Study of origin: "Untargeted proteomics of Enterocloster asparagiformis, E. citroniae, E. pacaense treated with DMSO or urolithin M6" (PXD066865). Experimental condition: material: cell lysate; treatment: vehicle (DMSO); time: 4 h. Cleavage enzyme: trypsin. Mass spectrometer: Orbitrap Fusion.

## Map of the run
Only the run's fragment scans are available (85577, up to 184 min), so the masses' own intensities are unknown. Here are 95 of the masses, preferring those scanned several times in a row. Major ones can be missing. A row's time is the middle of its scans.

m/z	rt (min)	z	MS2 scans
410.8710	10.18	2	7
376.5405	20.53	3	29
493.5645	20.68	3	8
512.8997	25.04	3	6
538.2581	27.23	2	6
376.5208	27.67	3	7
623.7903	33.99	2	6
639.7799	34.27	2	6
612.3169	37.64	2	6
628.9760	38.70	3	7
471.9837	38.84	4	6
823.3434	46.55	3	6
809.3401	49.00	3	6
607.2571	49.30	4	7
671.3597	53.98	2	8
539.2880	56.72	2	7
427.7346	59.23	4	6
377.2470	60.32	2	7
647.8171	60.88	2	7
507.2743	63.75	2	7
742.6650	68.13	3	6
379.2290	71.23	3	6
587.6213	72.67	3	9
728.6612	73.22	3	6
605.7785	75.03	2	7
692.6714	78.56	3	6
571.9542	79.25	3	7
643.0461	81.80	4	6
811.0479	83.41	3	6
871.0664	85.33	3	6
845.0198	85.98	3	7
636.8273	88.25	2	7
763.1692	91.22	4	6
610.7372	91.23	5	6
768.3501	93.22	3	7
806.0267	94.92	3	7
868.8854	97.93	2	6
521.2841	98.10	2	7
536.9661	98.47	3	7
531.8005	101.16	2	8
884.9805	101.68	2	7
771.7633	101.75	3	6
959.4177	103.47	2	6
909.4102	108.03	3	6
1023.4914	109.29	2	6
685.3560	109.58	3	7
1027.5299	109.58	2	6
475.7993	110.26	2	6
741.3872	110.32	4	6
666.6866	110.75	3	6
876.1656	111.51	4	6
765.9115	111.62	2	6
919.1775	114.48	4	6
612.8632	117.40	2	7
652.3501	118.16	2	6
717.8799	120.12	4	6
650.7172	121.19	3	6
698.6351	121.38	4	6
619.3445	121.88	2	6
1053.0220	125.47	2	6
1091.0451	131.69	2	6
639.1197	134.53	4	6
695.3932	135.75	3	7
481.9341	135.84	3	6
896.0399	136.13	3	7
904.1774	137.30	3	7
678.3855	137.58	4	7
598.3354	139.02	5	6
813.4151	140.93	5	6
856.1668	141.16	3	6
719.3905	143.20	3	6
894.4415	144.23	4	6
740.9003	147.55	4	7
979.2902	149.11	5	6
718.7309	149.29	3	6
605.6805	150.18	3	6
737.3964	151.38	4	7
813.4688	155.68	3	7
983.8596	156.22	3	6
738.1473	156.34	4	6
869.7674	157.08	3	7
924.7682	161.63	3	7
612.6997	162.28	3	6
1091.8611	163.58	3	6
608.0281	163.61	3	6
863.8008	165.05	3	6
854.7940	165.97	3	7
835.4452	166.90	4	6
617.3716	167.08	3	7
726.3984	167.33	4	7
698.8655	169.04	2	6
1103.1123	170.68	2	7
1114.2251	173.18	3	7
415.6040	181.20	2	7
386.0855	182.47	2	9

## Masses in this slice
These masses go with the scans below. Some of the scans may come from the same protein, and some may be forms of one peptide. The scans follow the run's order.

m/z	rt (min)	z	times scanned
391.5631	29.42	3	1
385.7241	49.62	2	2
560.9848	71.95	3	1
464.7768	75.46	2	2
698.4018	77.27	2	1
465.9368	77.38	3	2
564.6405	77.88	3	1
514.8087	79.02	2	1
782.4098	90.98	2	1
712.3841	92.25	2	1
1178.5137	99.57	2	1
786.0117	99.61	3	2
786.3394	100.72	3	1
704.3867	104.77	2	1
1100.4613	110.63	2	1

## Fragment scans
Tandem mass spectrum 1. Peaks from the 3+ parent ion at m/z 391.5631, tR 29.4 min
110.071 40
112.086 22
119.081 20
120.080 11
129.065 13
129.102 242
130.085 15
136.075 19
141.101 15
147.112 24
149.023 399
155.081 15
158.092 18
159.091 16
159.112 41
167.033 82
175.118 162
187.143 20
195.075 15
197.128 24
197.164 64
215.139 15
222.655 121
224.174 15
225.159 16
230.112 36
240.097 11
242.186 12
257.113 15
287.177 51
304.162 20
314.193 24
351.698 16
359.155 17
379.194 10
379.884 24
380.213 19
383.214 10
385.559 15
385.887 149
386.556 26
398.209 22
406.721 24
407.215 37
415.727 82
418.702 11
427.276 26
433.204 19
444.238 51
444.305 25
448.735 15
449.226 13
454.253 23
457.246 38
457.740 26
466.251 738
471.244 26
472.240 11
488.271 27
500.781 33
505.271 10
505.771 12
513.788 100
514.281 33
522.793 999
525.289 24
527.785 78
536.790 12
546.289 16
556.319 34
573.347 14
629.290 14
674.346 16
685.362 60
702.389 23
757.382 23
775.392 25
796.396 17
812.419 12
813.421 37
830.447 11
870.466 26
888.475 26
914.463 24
Putative peptide: KLTQEEIRR - near certain, 99%
Peak assignments:
175.118 y1
444.305 y3
222.655 y3(2+)
573.347 y4
287.177 y4(2+)
702.389 y5
351.698 y5(2+)
830.447 y6
415.727 y6(2+)
466.251 y7(2+)
522.793 y8(2+)
242.186 b2
158.092 y1-17
314.193 y2-17
427.276 y3-17
556.319 y4-17
685.362 y5-17
813.421 y6-17
406.721 y6-18(2+)
407.215 y6-17(2+)
914.463 y7-17
457.246 y7-18(2+)
457.740 y7-17(2+)
513.788 y8-18(2+)
514.281 y8-17(2+)
224.174 b2-18
225.159 b2-17
385.559 prec-18(3+)
385.887 prec-17(3+)
187.143 int. LT-28
197.128 int. LT-18
215.139 int. LT
230.112 int. TQ
359.155 int. TQE
472.240 int. LTQE
112.086 immonium R-17

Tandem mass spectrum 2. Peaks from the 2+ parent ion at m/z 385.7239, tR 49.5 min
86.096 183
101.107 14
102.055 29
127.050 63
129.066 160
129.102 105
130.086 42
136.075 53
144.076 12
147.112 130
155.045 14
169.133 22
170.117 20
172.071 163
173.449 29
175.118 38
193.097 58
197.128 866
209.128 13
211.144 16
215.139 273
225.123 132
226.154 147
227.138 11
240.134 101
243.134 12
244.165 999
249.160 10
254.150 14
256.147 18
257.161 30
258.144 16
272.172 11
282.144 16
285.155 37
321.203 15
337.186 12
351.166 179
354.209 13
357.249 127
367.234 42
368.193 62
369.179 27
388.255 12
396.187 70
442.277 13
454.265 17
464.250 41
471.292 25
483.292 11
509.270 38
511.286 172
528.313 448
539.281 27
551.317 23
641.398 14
Putative peptide: EIGNIPK - near certain, 98%
Peak assignments:
147.112 y1
244.165 y2
357.249 y3
471.292 y4
528.313 y5
641.398 y6
321.203 y6(2+)
243.134 b2
129.102 y1-18
130.086 y1-17
226.154 y2-18
227.138 y2-17
454.265 y4-17
511.286 y5-17
256.147 y5-17(2+)
225.123 b2-18
282.144 b3-18
396.187 b4-18
509.270 b5-18
102.055 a1
215.139 a2
144.076 int. GN-28
172.071 int. GN
211.144 int. IP
285.155 int. IGN
86.096 immonium L/I
101.107 immonium K

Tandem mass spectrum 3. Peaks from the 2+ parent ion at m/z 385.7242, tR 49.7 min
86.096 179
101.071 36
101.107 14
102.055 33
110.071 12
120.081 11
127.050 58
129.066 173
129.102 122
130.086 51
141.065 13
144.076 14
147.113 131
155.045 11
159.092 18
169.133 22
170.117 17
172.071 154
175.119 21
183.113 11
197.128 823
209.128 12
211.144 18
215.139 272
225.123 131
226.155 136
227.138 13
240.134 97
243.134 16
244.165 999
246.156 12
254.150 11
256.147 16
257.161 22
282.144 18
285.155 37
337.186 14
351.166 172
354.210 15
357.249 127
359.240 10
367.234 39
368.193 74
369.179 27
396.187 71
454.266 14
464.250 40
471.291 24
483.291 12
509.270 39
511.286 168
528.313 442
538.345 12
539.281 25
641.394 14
The same precursor as scan 2 and at about the same time. The peaks in common include scan 2's b2, y1, y2, y3, y4, y5 and y6.
Putative peptide: EIGNIPK - near certain, 98%
Peak assignments:
147.113 y1
244.165 y2
357.249 y3
471.291 y4
528.313 y5
641.394 y6
243.134 b2
129.102 y1-18
130.086 y1-17
226.155 y2-18
227.138 y2-17
454.266 y4-17
511.286 y5-17
256.147 y5-17(2+)
225.123 b2-18
282.144 b3-18
396.187 b4-18
509.270 b5-18
102.055 a1
215.139 a2
144.076 int. GN-28
172.071 int. GN
211.144 int. IP
285.155 int. IGN
86.096 immonium L/I
101.107 immonium K

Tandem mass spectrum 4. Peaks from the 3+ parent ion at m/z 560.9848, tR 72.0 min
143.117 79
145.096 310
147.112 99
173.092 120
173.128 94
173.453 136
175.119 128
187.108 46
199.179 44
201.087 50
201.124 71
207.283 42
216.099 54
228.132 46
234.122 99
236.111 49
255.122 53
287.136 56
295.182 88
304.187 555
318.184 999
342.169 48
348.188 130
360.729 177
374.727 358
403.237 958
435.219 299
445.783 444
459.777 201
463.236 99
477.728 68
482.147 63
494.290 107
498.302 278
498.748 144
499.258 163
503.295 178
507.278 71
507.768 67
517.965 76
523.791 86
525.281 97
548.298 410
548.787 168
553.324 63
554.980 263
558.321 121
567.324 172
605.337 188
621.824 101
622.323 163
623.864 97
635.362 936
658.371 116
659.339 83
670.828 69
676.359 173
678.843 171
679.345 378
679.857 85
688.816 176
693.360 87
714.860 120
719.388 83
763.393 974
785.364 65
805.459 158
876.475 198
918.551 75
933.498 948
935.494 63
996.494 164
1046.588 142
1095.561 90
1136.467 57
Putative peptide: ERVLHLGISQISGGSK - near certain, 99%
Peak assignments:
147.112 y1
348.188 y4
435.219 y5
548.298 y6
676.359 y7
763.393 y8
876.475 y9
933.498 y10
1046.588 y11
523.791 y11(2+)
517.965 y15(3+)
498.302 b4
635.362 b5
318.184 b5(2+)
374.727 b6(2+)
805.459 b7
403.237 b7(2+)
918.551 b8
459.777 b8(2+)
503.295 b9(2+)
567.324 b10(2+)
623.864 b11(2+)
659.339 y7-17
494.290 b9-18(2+)
558.321 b10-18(2+)
658.371 b12-18(2+)
554.980 prec-18(3+)
173.128 int. IS-28
201.124 int. IS
216.099 int. SQ

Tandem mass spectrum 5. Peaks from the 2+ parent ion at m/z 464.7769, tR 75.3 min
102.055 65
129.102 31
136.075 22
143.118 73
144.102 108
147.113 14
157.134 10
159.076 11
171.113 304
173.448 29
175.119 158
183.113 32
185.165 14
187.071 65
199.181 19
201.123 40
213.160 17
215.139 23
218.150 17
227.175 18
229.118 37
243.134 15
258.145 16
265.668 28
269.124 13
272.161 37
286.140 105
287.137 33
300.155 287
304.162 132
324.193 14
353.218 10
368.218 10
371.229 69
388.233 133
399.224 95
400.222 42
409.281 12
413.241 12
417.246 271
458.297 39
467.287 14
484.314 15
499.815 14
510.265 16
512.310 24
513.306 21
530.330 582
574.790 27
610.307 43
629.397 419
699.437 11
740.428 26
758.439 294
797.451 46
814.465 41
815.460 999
Putative peptide: IGEVLIER - near certain, 99%
Peak assignments:
175.119 y1
304.162 y2
417.246 y3
530.330 y4
265.668 y4(2+)
629.397 y5
758.439 y6
815.460 y7
171.113 b2
300.155 b3
399.224 b4
512.310 b5
287.137 y2-17
400.222 y3-17
513.306 y4-17
740.428 y6-18
797.451 y7-18
143.118 a2
272.161 a3
371.229 a4
484.314 a5
159.076 int. GE-28
185.165 int. VL-28
187.071 int. GE
199.181 int. LI-28
201.123 int. EV-28
213.160 int. VL
215.139 int. IE-28
227.175 int. LI
229.118 int. EV
243.134 int. IE
286.140 int. GEV
102.055 immonium E

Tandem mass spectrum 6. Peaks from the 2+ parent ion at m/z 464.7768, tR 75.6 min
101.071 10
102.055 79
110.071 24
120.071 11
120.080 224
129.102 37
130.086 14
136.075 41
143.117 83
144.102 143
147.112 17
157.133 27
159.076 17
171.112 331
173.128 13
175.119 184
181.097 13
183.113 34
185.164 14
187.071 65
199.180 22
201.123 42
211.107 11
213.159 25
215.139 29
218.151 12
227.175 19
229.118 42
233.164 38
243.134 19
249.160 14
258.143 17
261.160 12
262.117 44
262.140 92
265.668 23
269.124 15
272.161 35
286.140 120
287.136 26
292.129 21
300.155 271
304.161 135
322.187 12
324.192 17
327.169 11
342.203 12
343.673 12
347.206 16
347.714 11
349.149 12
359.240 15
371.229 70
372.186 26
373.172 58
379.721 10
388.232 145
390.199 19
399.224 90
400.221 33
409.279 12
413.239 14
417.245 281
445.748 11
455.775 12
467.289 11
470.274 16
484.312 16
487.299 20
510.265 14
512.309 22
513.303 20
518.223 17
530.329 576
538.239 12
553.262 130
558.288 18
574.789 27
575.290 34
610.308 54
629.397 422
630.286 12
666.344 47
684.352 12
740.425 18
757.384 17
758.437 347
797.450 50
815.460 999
Same precursor as scan 5 and at about the same time. The peaks in common include that scan's y1, y2, y3, y4, y4(2+), y5, y6 and y7.
Putative peptide: IGEVLIER - near certain, 99%
Peak assignments:
175.119 y1
304.161 y2
417.245 y3
530.329 y4
265.668 y4(2+)
629.397 y5
758.437 y6
379.721 y6(2+)
815.460 y7
171.112 b2
300.155 b3
399.224 b4
512.309 b5
287.136 y2-17
400.221 y3-17
513.303 y4-17
740.425 y6-18
797.450 y7-18
143.117 a2
272.161 a3
371.229 a4
484.312 a5
455.775 prec-18(2+)
159.076 int. GE-28
185.164 int. VL-28
187.071 int. GE
199.180 int. LI-28
201.123 int. EV-28
211.107 int. EV-18
213.159 int. VL
215.139 int. IE-28
227.175 int. LI
229.118 int. EV
243.134 int. IE
286.140 int. GEV
324.192 int. EVL-18
342.203 int. EVL
102.055 immonium E

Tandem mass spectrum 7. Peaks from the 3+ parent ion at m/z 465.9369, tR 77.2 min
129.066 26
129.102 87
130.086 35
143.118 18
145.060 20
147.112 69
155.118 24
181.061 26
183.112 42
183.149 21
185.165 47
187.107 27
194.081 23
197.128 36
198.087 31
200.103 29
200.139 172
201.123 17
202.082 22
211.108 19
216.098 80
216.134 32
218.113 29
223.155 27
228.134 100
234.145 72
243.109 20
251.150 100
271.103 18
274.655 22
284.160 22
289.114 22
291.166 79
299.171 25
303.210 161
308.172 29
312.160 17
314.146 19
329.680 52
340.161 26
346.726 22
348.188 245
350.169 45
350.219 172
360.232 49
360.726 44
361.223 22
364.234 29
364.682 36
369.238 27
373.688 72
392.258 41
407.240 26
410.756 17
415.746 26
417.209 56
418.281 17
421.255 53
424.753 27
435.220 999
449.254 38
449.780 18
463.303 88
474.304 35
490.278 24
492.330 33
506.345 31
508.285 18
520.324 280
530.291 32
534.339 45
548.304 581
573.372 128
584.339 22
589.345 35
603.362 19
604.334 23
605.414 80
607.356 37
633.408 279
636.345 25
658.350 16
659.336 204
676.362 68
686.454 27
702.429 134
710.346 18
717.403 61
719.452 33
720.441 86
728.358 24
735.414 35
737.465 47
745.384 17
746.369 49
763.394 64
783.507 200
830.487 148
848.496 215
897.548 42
Against scan 4, the neutral mass is about 285.14 Da lighter. Recurring here: that scan's y1, y4, y5, y6, y7 and y8. Shifted by that mass, divided by the ion's charge: scan 4's b5 to 350.219 (b3 here), b7 to 520.324 (b5 here), b8 to 633.408 (b6 here), b9(2+) to 360.726 (b7(2+) here), b10(2+) to 424.753 (b8(2+) here).
Putative peptide: VLHLGISQISGGSK - near certain, 99%
Peak assignments:
147.112 y1
234.145 y2
291.166 y3
348.188 y4
435.220 y5
218.113 y5(2+)
548.304 y6
274.655 y6(2+)
676.362 y7
763.394 y8
350.219 b3
463.303 b4
520.324 b5
633.408 b6
720.441 b7
360.726 b7(2+)
848.496 b8
424.753 b8(2+)
129.102 y1-18
130.086 y1-17
216.134 y2-18
417.209 y5-18
530.291 y6-18
658.350 y7-18
659.336 y7-17
329.680 y7-18(2+)
745.384 y8-18
746.369 y8-17
373.688 y8-17(2+)
702.429 b7-18
830.487 b8-18
415.746 b8-18(2+)
185.165 a2
492.330 a5
605.414 a6
145.060 int. SG
183.112 int. IS-18
198.087 int. SQ-18
201.123 int. IS
202.082 int. SGG
216.098 int. SQ
223.155 int. LH-28
251.150 int. LH
289.114 int. SGGS
308.172 int. HLG
364.234 int. LHL
421.255 int. LHLG

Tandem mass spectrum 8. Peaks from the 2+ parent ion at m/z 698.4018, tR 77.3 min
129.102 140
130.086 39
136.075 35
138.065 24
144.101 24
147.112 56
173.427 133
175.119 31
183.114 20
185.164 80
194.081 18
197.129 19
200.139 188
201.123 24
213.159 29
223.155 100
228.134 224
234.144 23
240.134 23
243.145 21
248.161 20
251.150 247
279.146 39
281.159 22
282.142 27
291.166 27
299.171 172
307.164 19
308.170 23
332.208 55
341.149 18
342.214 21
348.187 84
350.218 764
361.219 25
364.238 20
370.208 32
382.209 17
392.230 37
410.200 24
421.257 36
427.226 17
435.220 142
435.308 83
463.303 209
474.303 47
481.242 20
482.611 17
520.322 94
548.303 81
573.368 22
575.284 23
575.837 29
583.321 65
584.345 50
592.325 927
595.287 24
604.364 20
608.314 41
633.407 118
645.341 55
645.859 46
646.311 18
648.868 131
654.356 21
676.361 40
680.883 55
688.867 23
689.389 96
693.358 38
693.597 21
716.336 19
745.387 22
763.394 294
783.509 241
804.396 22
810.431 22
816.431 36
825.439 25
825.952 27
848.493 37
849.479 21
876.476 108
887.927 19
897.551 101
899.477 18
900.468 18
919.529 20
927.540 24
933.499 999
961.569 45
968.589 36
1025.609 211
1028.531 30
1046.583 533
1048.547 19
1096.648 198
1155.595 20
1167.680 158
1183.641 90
Same neutral mass as scan 7, in a different charge state and at about the same time. The peaks in common include scan 7's y1, y2, y3, y4, y5, y6, y7 and y8.
Putative peptide: VLHLGISQISGGSK - near certain, 99%
Peak assignments:
147.112 y1
234.144 y2
291.166 y3
348.187 y4
435.220 y5
548.303 y6
676.361 y7
763.394 y8
876.476 y9
933.499 y10
1046.583 y11
1183.641 y12
592.325 y12(2+)
648.868 y13(2+)
213.159 b2
350.218 b3
463.303 b4
520.322 b5
633.407 b6
848.493 b8
129.102 y1-18
130.086 y1-17
745.387 y8-18
583.321 y12-18(2+)
332.208 b3-18
185.164 a2
435.308 a4
689.389 prec-18(2+)
183.114 int. IS-18
201.123 int. IS
223.155 int. LH-28
251.150 int. LH
308.170 int. HLG
421.257 int. LHLG

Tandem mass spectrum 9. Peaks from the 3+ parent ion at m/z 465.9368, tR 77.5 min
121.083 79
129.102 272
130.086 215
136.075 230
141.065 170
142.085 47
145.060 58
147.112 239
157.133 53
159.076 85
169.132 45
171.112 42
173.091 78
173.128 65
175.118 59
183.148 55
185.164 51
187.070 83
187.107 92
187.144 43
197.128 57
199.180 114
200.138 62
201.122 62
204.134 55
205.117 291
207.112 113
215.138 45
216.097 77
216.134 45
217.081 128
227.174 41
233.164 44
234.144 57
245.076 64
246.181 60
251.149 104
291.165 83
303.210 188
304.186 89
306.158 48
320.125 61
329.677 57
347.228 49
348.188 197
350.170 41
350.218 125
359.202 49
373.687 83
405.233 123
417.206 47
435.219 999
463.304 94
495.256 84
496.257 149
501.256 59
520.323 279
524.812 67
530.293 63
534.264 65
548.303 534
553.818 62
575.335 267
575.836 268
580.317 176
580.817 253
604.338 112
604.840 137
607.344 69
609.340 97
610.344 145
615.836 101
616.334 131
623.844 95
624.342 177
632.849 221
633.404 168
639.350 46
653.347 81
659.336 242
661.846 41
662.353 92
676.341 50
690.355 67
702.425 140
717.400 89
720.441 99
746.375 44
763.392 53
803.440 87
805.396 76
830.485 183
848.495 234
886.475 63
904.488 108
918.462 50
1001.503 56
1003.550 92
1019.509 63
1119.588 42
Same precursor as scan 7 and at about the same time. Shared peaks include that scan's b8, y1, y2, y3, y4, y5, y6 and y8.
Putative peptide: VLHLGISQISGGSK - near certain, 99%
Peak assignments:
147.112 y1
234.144 y2
291.165 y3
348.188 y4
435.219 y5
548.303 y6
763.392 y8
350.218 b3
463.304 b4
520.323 b5
633.404 b6
720.441 b7
848.495 b8
524.812 b10(2+)
129.102 y1-18
130.086 y1-17
216.134 y2-18
417.206 y5-18
530.293 y6-18
659.336 y7-17
329.677 y7-18(2+)
746.375 y8-17
373.687 y8-17(2+)
702.425 b7-18
830.485 b8-18
185.164 a2

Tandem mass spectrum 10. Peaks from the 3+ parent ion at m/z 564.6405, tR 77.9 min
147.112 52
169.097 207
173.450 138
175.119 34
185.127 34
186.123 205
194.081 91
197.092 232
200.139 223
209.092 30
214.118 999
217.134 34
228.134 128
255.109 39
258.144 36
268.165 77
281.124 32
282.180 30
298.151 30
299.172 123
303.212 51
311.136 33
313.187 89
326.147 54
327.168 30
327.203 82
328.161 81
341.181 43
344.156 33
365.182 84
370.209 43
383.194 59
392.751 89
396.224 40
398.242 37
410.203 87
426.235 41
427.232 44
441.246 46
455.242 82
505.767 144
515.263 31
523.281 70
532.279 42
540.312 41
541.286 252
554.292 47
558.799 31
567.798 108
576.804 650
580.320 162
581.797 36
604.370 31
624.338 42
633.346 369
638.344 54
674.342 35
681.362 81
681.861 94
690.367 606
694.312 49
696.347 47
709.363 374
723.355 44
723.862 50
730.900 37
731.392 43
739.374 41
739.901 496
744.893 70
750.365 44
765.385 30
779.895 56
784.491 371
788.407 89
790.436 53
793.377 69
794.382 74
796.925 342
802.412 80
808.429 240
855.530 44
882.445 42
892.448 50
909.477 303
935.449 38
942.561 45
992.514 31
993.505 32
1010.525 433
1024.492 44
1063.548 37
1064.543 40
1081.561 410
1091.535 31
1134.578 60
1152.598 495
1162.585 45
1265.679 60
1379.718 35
Putative peptide: VNVNIAATTVENYRK - near certain, 99%
Peak assignments:
147.112 y1
303.212 y2
580.320 y4
709.363 y5
808.429 y6
909.477 y7
455.242 y7(2+)
1010.525 y8
505.767 y8(2+)
1081.561 y9
541.286 y9(2+)
1152.598 y10
576.804 y10(2+)
1265.679 y11
633.346 y11(2+)
1379.718 y12
690.367 y12(2+)
739.901 y13(2+)
796.925 y14(2+)
214.118 b2
313.187 b3
427.232 b4
540.312 b5
892.448 y7-17
992.514 y8-18
993.505 y8-17
1063.548 y9-18
1064.543 y9-17
532.279 y9-18(2+)
1134.578 y10-18
567.798 y10-18(2+)
624.338 y11-18(2+)
681.362 y12-18(2+)
730.900 y13-18(2+)
731.392 y13-17(2+)
788.407 y14-17(2+)
197.092 b2-17
410.203 b4-17
523.281 b5-17
186.123 a2
185.127 int. IA
200.139 int. NI-28
228.134 int. NI
299.172 int. NIA
327.203 int. VNI
328.161 int. NVN
370.209 int. NIAA
398.242 int. VNIA
441.246 int. NVNI
681.861 y12-18(2+) isotope

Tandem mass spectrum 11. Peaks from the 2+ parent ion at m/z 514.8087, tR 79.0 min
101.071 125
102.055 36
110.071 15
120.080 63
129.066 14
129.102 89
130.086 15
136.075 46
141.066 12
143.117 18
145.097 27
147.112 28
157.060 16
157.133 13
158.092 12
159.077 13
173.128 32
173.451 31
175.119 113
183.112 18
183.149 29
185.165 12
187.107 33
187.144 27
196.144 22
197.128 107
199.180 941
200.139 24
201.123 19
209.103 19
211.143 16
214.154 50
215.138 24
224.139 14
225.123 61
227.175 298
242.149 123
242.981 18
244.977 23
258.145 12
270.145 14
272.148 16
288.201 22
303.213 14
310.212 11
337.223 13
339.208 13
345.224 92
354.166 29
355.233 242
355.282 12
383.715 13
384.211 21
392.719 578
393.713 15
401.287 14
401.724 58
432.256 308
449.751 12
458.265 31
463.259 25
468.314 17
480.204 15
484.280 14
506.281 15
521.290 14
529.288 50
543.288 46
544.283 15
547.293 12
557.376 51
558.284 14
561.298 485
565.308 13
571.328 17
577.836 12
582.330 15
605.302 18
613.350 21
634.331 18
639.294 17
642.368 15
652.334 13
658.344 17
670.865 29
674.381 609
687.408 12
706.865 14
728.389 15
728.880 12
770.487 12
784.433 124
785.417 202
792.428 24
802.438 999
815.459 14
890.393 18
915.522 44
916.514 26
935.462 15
Putative peptide: LIQIESGIR - near certain, 99%
Peak assignments:
175.119 y1
288.201 y2
345.224 y3
432.256 y4
561.298 y5
674.381 y6
802.438 y7
401.724 y7(2+)
915.522 y8
458.265 y8(2+)
227.175 b2
355.233 b3
468.314 b4
158.092 y1-17
543.288 y5-18
272.148 y5-18(2+)
784.433 y7-18
785.417 y7-17
392.719 y7-18(2+)
449.751 y8-17(2+)
337.223 b3-18
199.180 a2
214.154 int. IQ-28
242.149 int. IQ
258.145 int. SGI
101.071 immonium Q
102.055 immonium E

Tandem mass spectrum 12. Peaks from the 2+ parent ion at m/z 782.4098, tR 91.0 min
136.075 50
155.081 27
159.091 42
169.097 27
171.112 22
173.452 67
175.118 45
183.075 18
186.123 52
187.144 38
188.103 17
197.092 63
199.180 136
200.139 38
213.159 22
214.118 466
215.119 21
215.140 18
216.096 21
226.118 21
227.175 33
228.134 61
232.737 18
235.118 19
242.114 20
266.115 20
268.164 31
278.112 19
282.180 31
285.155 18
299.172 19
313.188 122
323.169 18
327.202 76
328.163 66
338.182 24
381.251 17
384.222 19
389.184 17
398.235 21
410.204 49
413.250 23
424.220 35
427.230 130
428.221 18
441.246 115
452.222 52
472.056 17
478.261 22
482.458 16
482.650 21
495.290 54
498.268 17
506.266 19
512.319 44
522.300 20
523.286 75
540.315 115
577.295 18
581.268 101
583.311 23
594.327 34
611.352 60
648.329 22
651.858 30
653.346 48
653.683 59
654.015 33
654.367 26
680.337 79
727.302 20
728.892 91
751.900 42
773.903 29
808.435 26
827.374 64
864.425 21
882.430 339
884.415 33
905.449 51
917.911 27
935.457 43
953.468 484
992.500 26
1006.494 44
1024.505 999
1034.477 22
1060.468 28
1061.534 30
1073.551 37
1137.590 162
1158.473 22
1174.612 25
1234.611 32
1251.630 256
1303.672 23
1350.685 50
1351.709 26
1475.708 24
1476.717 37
Compared with scan 10, this peptide measures about 128.09 Da lighter. The peaks in common include scan 10's b2, b3, b4 and b5. Moved by the same mass: scan 10's y2 to 175.118 (y1 here), y4 to 452.222 (y3 here), y5 to 581.268 (y4 here), y6 to 680.337 (y5 here), y8 to 882.430 (y7 here).
Putative peptide: VNVNIAATTVENYR - near certain, 99%
Peak assignments:
175.118 y1
338.182 y2
452.222 y3
581.268 y4
680.337 y5
882.430 y7
953.468 y8
1024.505 y9
1137.590 y10
1251.630 y11
214.118 b2
313.188 b3
427.230 b4
540.315 b5
611.352 b6
864.425 y7-18
935.457 y8-18
1006.494 y9-18
1234.611 y11-17
197.092 b2-17
410.204 b4-17
522.300 b5-18
523.286 b5-17
594.327 b6-17
186.123 a2
512.319 a5
773.903 prec-17(2+)
200.139 int. NI-28
228.134 int. NI
278.112 int. NY
299.172 int. NIA
327.202 int. VNI
328.163 int. NVN
441.246 int. NVNI
136.075 immonium Y
215.119 b2 isotope

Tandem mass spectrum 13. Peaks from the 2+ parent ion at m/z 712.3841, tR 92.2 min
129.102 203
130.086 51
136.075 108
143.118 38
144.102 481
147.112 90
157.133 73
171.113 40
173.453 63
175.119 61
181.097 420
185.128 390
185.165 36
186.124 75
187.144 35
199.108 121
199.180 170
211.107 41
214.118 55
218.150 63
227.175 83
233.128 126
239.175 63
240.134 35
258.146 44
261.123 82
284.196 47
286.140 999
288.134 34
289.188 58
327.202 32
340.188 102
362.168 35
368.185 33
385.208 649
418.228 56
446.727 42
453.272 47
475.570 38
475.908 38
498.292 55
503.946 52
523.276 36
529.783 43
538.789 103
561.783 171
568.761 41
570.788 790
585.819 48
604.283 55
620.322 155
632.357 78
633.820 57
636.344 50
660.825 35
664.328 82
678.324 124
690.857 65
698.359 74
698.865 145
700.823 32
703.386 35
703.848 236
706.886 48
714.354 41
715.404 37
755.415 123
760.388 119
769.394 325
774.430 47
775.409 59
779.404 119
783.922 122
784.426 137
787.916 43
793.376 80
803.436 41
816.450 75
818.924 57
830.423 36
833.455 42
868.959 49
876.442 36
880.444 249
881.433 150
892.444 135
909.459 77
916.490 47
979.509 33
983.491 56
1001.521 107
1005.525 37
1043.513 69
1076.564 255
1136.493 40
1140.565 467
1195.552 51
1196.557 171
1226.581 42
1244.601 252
Putative peptide: IAVPYTGM[+15.9949]IVSTR - near certain, 99%
Peak assignments:
175.119 y1
779.404 y7
1043.513 y9
1140.565 y10
570.788 y10(2+)
620.322 y11(2+)
185.128 b2
284.196 b3
715.404 y7-64
816.450 y8-64
1076.564 y10-64
538.789 y10-64(2+)
561.783 y10-18(2+)
157.133 a2
362.168 int. PYT
136.075 immonium Y

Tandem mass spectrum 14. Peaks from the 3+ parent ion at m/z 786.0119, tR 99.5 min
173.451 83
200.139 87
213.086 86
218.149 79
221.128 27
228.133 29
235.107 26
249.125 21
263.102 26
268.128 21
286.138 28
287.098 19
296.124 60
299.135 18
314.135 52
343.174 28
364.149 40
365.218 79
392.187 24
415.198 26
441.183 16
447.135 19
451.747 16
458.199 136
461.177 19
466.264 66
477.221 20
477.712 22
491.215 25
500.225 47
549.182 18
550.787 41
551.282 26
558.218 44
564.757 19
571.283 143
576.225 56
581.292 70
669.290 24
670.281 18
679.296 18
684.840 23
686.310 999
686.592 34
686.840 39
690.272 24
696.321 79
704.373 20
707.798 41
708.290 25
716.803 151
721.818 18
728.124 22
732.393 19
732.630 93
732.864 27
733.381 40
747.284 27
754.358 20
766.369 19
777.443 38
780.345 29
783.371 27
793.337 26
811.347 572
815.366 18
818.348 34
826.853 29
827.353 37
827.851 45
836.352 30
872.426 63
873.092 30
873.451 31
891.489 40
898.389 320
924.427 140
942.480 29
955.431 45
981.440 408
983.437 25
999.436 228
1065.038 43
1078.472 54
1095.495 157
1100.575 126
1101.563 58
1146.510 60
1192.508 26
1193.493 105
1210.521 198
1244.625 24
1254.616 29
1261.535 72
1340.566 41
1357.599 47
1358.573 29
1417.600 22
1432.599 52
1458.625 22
Putative peptide: RADDIDPDTFDNGIDDDTFAK - near certain, 99%
Peak assignments:
218.149 y2
365.218 y3
466.264 y4
581.292 y5
696.321 y6
811.347 y7
924.427 y8
981.440 y9
1095.495 y10
1210.521 y11
1357.599 y12
679.296 y12(2+)
1458.625 y13
343.174 b3
458.199 b4
571.283 b5
686.310 b6
783.371 b7
392.187 b7(2+)
898.389 b8
999.436 b9
500.225 b9(2+)
1146.510 b10
1261.535 b11
1432.599 b13
716.803 b13(2+)
200.139 y2-18
793.337 y7-18
1078.472 y10-17
1192.508 y11-18
1193.493 y11-17
1340.566 y12-17
826.853 y15-18(2+)
827.353 y15-17(2+)
669.290 b6-17
441.183 b8-17(2+)
491.215 b9-18(2+)
564.757 b10-18(2+)
707.798 b13-18(2+)
708.290 b13-17(2+)
780.345 prec-17(3+)
213.086 int. DP
221.128 int. TF-28
235.107 int. FD-28
249.125 int. TF
263.102 int. FD
286.138 int. GID
287.098 int. DNG
296.124 int. PDT-18
314.135 int. PDT
364.149 int. DTF
447.135 int. DDDT
690.272 int. PDTFDN
827.851 y15-17(2+) isotope

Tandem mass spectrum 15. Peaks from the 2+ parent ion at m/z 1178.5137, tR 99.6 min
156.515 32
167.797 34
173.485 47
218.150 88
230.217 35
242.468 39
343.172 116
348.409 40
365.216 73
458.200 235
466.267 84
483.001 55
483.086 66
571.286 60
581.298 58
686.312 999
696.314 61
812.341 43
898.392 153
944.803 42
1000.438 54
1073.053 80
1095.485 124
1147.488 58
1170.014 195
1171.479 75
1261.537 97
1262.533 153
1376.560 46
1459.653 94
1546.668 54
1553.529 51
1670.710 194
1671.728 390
The same neutral mass as scan 14, in a different charge state and at about the same time. Shared peaks include that scan's b8, b11, y2, y3, y4, y5, y6 and y10.
Putative peptide: RADDIDPDTFDNGIDDDTFAK - near certain, 99%
Peak assignments:
218.150 y2
365.216 y3
466.267 y4
581.298 y5
696.314 y6
1095.485 y10
1670.710 y15
343.172 b3
458.200 b4
571.286 b5
686.312 b6
898.392 b8
1261.537 b11
1170.014 prec-17(2+)

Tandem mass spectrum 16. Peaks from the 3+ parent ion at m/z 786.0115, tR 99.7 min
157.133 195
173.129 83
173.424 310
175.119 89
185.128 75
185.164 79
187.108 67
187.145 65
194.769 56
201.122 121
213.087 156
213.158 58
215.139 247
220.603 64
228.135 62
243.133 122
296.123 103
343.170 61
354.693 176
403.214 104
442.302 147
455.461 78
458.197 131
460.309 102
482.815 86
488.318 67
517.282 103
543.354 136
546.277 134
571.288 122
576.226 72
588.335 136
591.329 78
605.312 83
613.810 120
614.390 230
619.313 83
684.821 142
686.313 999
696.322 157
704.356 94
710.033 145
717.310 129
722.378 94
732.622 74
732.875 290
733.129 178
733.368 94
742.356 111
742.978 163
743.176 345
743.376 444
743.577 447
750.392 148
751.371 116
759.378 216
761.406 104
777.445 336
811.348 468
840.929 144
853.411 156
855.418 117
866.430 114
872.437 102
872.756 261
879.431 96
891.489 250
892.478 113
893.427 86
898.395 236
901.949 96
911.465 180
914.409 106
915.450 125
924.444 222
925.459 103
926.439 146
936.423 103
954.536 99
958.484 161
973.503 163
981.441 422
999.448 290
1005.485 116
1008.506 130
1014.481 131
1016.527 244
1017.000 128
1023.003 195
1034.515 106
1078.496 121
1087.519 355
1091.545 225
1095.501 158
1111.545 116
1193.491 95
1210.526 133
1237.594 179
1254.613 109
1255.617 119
Same neutral mass as scan 15, at another charge and at about the same time. Shared peaks include scan 15's b3, b4, b5, b6, b8, y6 and y10.
Putative peptide: RADDIDPDTFDNGIDDDTFAK - near certain, 99%
Peak assignments:
696.322 y6
811.348 y7
924.444 y8
981.441 y9
1095.501 y10
1210.526 y11
343.170 b3
458.197 b4
571.288 b5
686.313 b6
898.395 b8
999.448 b9
201.122 y2-17
1193.491 y11-17

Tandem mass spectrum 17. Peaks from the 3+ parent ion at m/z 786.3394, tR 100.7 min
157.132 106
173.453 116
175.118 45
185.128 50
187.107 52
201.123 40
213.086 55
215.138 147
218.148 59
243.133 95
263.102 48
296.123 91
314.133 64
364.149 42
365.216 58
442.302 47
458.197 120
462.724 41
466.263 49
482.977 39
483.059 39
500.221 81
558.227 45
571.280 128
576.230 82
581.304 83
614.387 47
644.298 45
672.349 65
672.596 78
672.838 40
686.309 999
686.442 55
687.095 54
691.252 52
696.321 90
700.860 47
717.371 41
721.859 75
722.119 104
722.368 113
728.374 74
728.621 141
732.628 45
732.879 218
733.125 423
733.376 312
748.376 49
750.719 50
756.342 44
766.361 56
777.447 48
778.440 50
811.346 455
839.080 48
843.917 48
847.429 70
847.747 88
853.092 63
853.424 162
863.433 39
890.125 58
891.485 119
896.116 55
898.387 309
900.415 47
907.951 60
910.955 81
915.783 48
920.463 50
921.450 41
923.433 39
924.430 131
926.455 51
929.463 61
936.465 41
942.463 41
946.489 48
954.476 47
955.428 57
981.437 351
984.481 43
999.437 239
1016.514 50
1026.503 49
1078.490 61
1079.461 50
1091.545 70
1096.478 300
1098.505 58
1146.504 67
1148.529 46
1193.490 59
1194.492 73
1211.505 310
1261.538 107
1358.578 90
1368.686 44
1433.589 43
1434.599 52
Compared with scan 14, this peptide measures about 0.98 Da heavier. Shared peaks include that scan's y2, y3, y4, y5, y6, y7, y8 and y9. Moved by the same mass: scan 14's b13 to 1433.589, y10 to 1096.478, y11 to 1211.505, y12 to 1358.578.
Putative peptide: RADDIDPDTFDN[+0.9840]GIDDDTFAK - very likely, 95%
Peak assignments:
218.148 y2
365.216 y3
466.263 y4
581.304 y5
696.321 y6
811.346 y7
924.430 y8
462.724 y8(2+)
981.437 y9
1096.478 y10
1211.505 y11
1358.578 y12
458.197 b4
571.280 b5
686.309 b6
898.387 b8
999.437 b9
500.221 b9(2+)
1146.504 b10
1261.538 b11
1433.589 b13
201.123 y2-17
1078.490 y10-18
1079.461 y10-17
1193.490 y11-18
1194.492 y11-17
213.086 int. DP
263.102 int. FD
296.123 int. PDT-18
314.133 int. PDT
364.149 int. DTF
576.230 int. PDTFD
691.252 int. PDTFDN[+0.9840]
1434.599 b13 isotope

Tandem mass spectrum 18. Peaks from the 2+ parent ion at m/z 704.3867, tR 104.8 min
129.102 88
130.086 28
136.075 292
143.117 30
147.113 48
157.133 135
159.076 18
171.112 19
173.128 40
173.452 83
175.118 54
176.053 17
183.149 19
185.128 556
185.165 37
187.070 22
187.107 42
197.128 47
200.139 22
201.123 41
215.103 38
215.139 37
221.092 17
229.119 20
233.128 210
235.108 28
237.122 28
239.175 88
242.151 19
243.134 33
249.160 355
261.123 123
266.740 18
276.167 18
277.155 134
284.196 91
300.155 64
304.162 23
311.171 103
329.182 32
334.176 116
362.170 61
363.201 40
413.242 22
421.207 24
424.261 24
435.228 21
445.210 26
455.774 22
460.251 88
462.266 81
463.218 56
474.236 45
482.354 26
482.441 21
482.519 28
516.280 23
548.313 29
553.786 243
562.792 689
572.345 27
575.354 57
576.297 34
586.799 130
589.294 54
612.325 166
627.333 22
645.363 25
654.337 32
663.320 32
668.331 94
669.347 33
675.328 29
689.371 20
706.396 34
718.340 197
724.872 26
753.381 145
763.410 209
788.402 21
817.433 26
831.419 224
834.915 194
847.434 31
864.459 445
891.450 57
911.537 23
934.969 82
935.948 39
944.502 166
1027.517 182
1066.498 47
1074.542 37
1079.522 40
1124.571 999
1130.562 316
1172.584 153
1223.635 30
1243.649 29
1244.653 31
Relative to scan 13, this peptide measures about 15.99 Da lighter. The peaks in common include scan 13's b2, b3 and y1. Moved by the same mass, divided by the ion's charge: that scan's y7 to 763.410, y9 to 1027.517, y10 to 1124.571, y10(2+) to 562.792, y11(2+) to 612.325.
Putative peptide: IAVPYTGMIVSTR - near certain, 99%
Peak assignments:
175.118 y1
276.167 y2
363.201 y3
462.266 y4
575.354 y5
706.396 y6
763.410 y7
864.459 y8
1027.517 y9
1124.571 y10
562.792 y10(2+)
1223.635 y11
612.325 y11(2+)
185.128 b2
284.196 b3
645.363 b6
689.371 y6-17
847.434 y8-17
553.786 y10-18(2+)
157.133 a2
143.117 int. AV-28
159.076 int. TG
171.112 int. AV
187.107 int. VS
197.128 int. VP
233.128 int. PY-28
261.123 int. PY
362.170 int. PYT
663.320 int. PYTGMI
136.075 immonium Y
Likely interfering peptide: YLGELIEEGVER (2+, m/z 703.86): b2 277.155, y2 304.162, b3 334.176, y4 460.251, b4 463.218, y5 589.294, y6 718.340, y7 831.419, y8 944.502, y10 1130.562, y11 1243.649

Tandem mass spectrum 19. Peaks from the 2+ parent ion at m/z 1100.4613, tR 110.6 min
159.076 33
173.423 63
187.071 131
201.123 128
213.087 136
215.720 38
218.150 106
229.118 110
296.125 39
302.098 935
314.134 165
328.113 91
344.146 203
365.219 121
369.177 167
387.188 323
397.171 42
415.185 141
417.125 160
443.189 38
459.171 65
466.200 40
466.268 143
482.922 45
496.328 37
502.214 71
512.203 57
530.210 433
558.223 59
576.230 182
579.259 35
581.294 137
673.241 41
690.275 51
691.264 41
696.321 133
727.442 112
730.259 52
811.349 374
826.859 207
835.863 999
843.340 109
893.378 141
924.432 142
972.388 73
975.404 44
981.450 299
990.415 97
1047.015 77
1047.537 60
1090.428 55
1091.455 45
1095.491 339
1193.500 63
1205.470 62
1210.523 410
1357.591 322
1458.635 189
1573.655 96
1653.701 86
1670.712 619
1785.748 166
Relative to scan 16, this peptide measures about 156.10 Da lighter. Recurring here: scan 16's y6, y7, y8, y9, y10 and y11. Moved by the same mass: that scan's b3 to 187.071 (b2 here), b4 to 302.098 (b3 here), b5 to 415.185 (b4 here), b6 to 530.210 (b5 here), b9 to 843.340 (b8 here).
Putative peptide: ADDIDPDTFDNGIDDDTFAK - near certain, 99%
Peak assignments:
218.150 y2
365.219 y3
466.268 y4
581.294 y5
696.321 y6
811.349 y7
924.432 y8
981.450 y9
1095.491 y10
1210.523 y11
1357.591 y12
1458.635 y13
1573.655 y14
1670.712 y15
835.863 y15(2+)
1785.748 y16
893.378 y16(2+)
187.071 b2
302.098 b3
415.185 b4
530.210 b5
843.340 b8
990.415 b9
201.123 y2-17
1193.500 y11-17
1653.701 y15-17
826.859 y15-18(2+)
397.171 b4-18
512.203 b5-18
972.388 b9-18
159.076 a2
387.188 a4
502.214 a5
1091.455 prec-18(2+)
213.087 int. DP
229.118 int. DI
296.125 int. PDT-18
314.134 int. PDT
328.113 int. DPD
344.146 int. DDI
459.171 int. DDID
576.230 int. PDTFD
690.275 int. PDTFDN

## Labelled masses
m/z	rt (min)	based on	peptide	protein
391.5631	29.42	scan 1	KLTQEEIRR	hydG
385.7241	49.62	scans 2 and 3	EIGNIPK	hydG
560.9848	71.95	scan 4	ERVLHLGISQISGGSK	hydG
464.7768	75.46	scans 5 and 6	IGEVLIER	hydG
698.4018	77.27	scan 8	VLHLGISQISGGSK	hydG
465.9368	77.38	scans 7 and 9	VLHLGISQISGGSK	hydG
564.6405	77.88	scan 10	VNVNIAATTVENYRK	hydG
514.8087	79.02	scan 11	LIQIESGIR	hydG
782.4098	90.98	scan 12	VNVNIAATTVENYR	hydG
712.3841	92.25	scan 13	IAVPYTGM[+15.9949]IVSTR	hydG
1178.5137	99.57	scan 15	RADDIDPDTFDNGIDDDTFAK	hydG
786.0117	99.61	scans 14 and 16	RADDIDPDTFDNGIDDDTFAK	hydG
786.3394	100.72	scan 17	RADDIDPDTFDN[+0.9840]GIDDDTFAK	hydG
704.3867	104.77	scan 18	IAVPYTGMIVSTR	hydG
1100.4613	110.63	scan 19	ADDIDPDTFDNGIDDDTFAK	hydG

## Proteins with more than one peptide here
- Scans 1, 2, 3, 4, 5, 6, 7, 8, 9, 10, 11, 12, 13, 14, 15, 16, 17, 18 and 19: 11 peptides of Iron-only hydrogenase maturation rSAM protein HydG (hydG, C0D3S4, [Clostridium] asparagiforme). These scans cover residues 116-124, 173-187, 281-301, 308-320, 327-342, 435-449 and 460-468 of its 472 residues.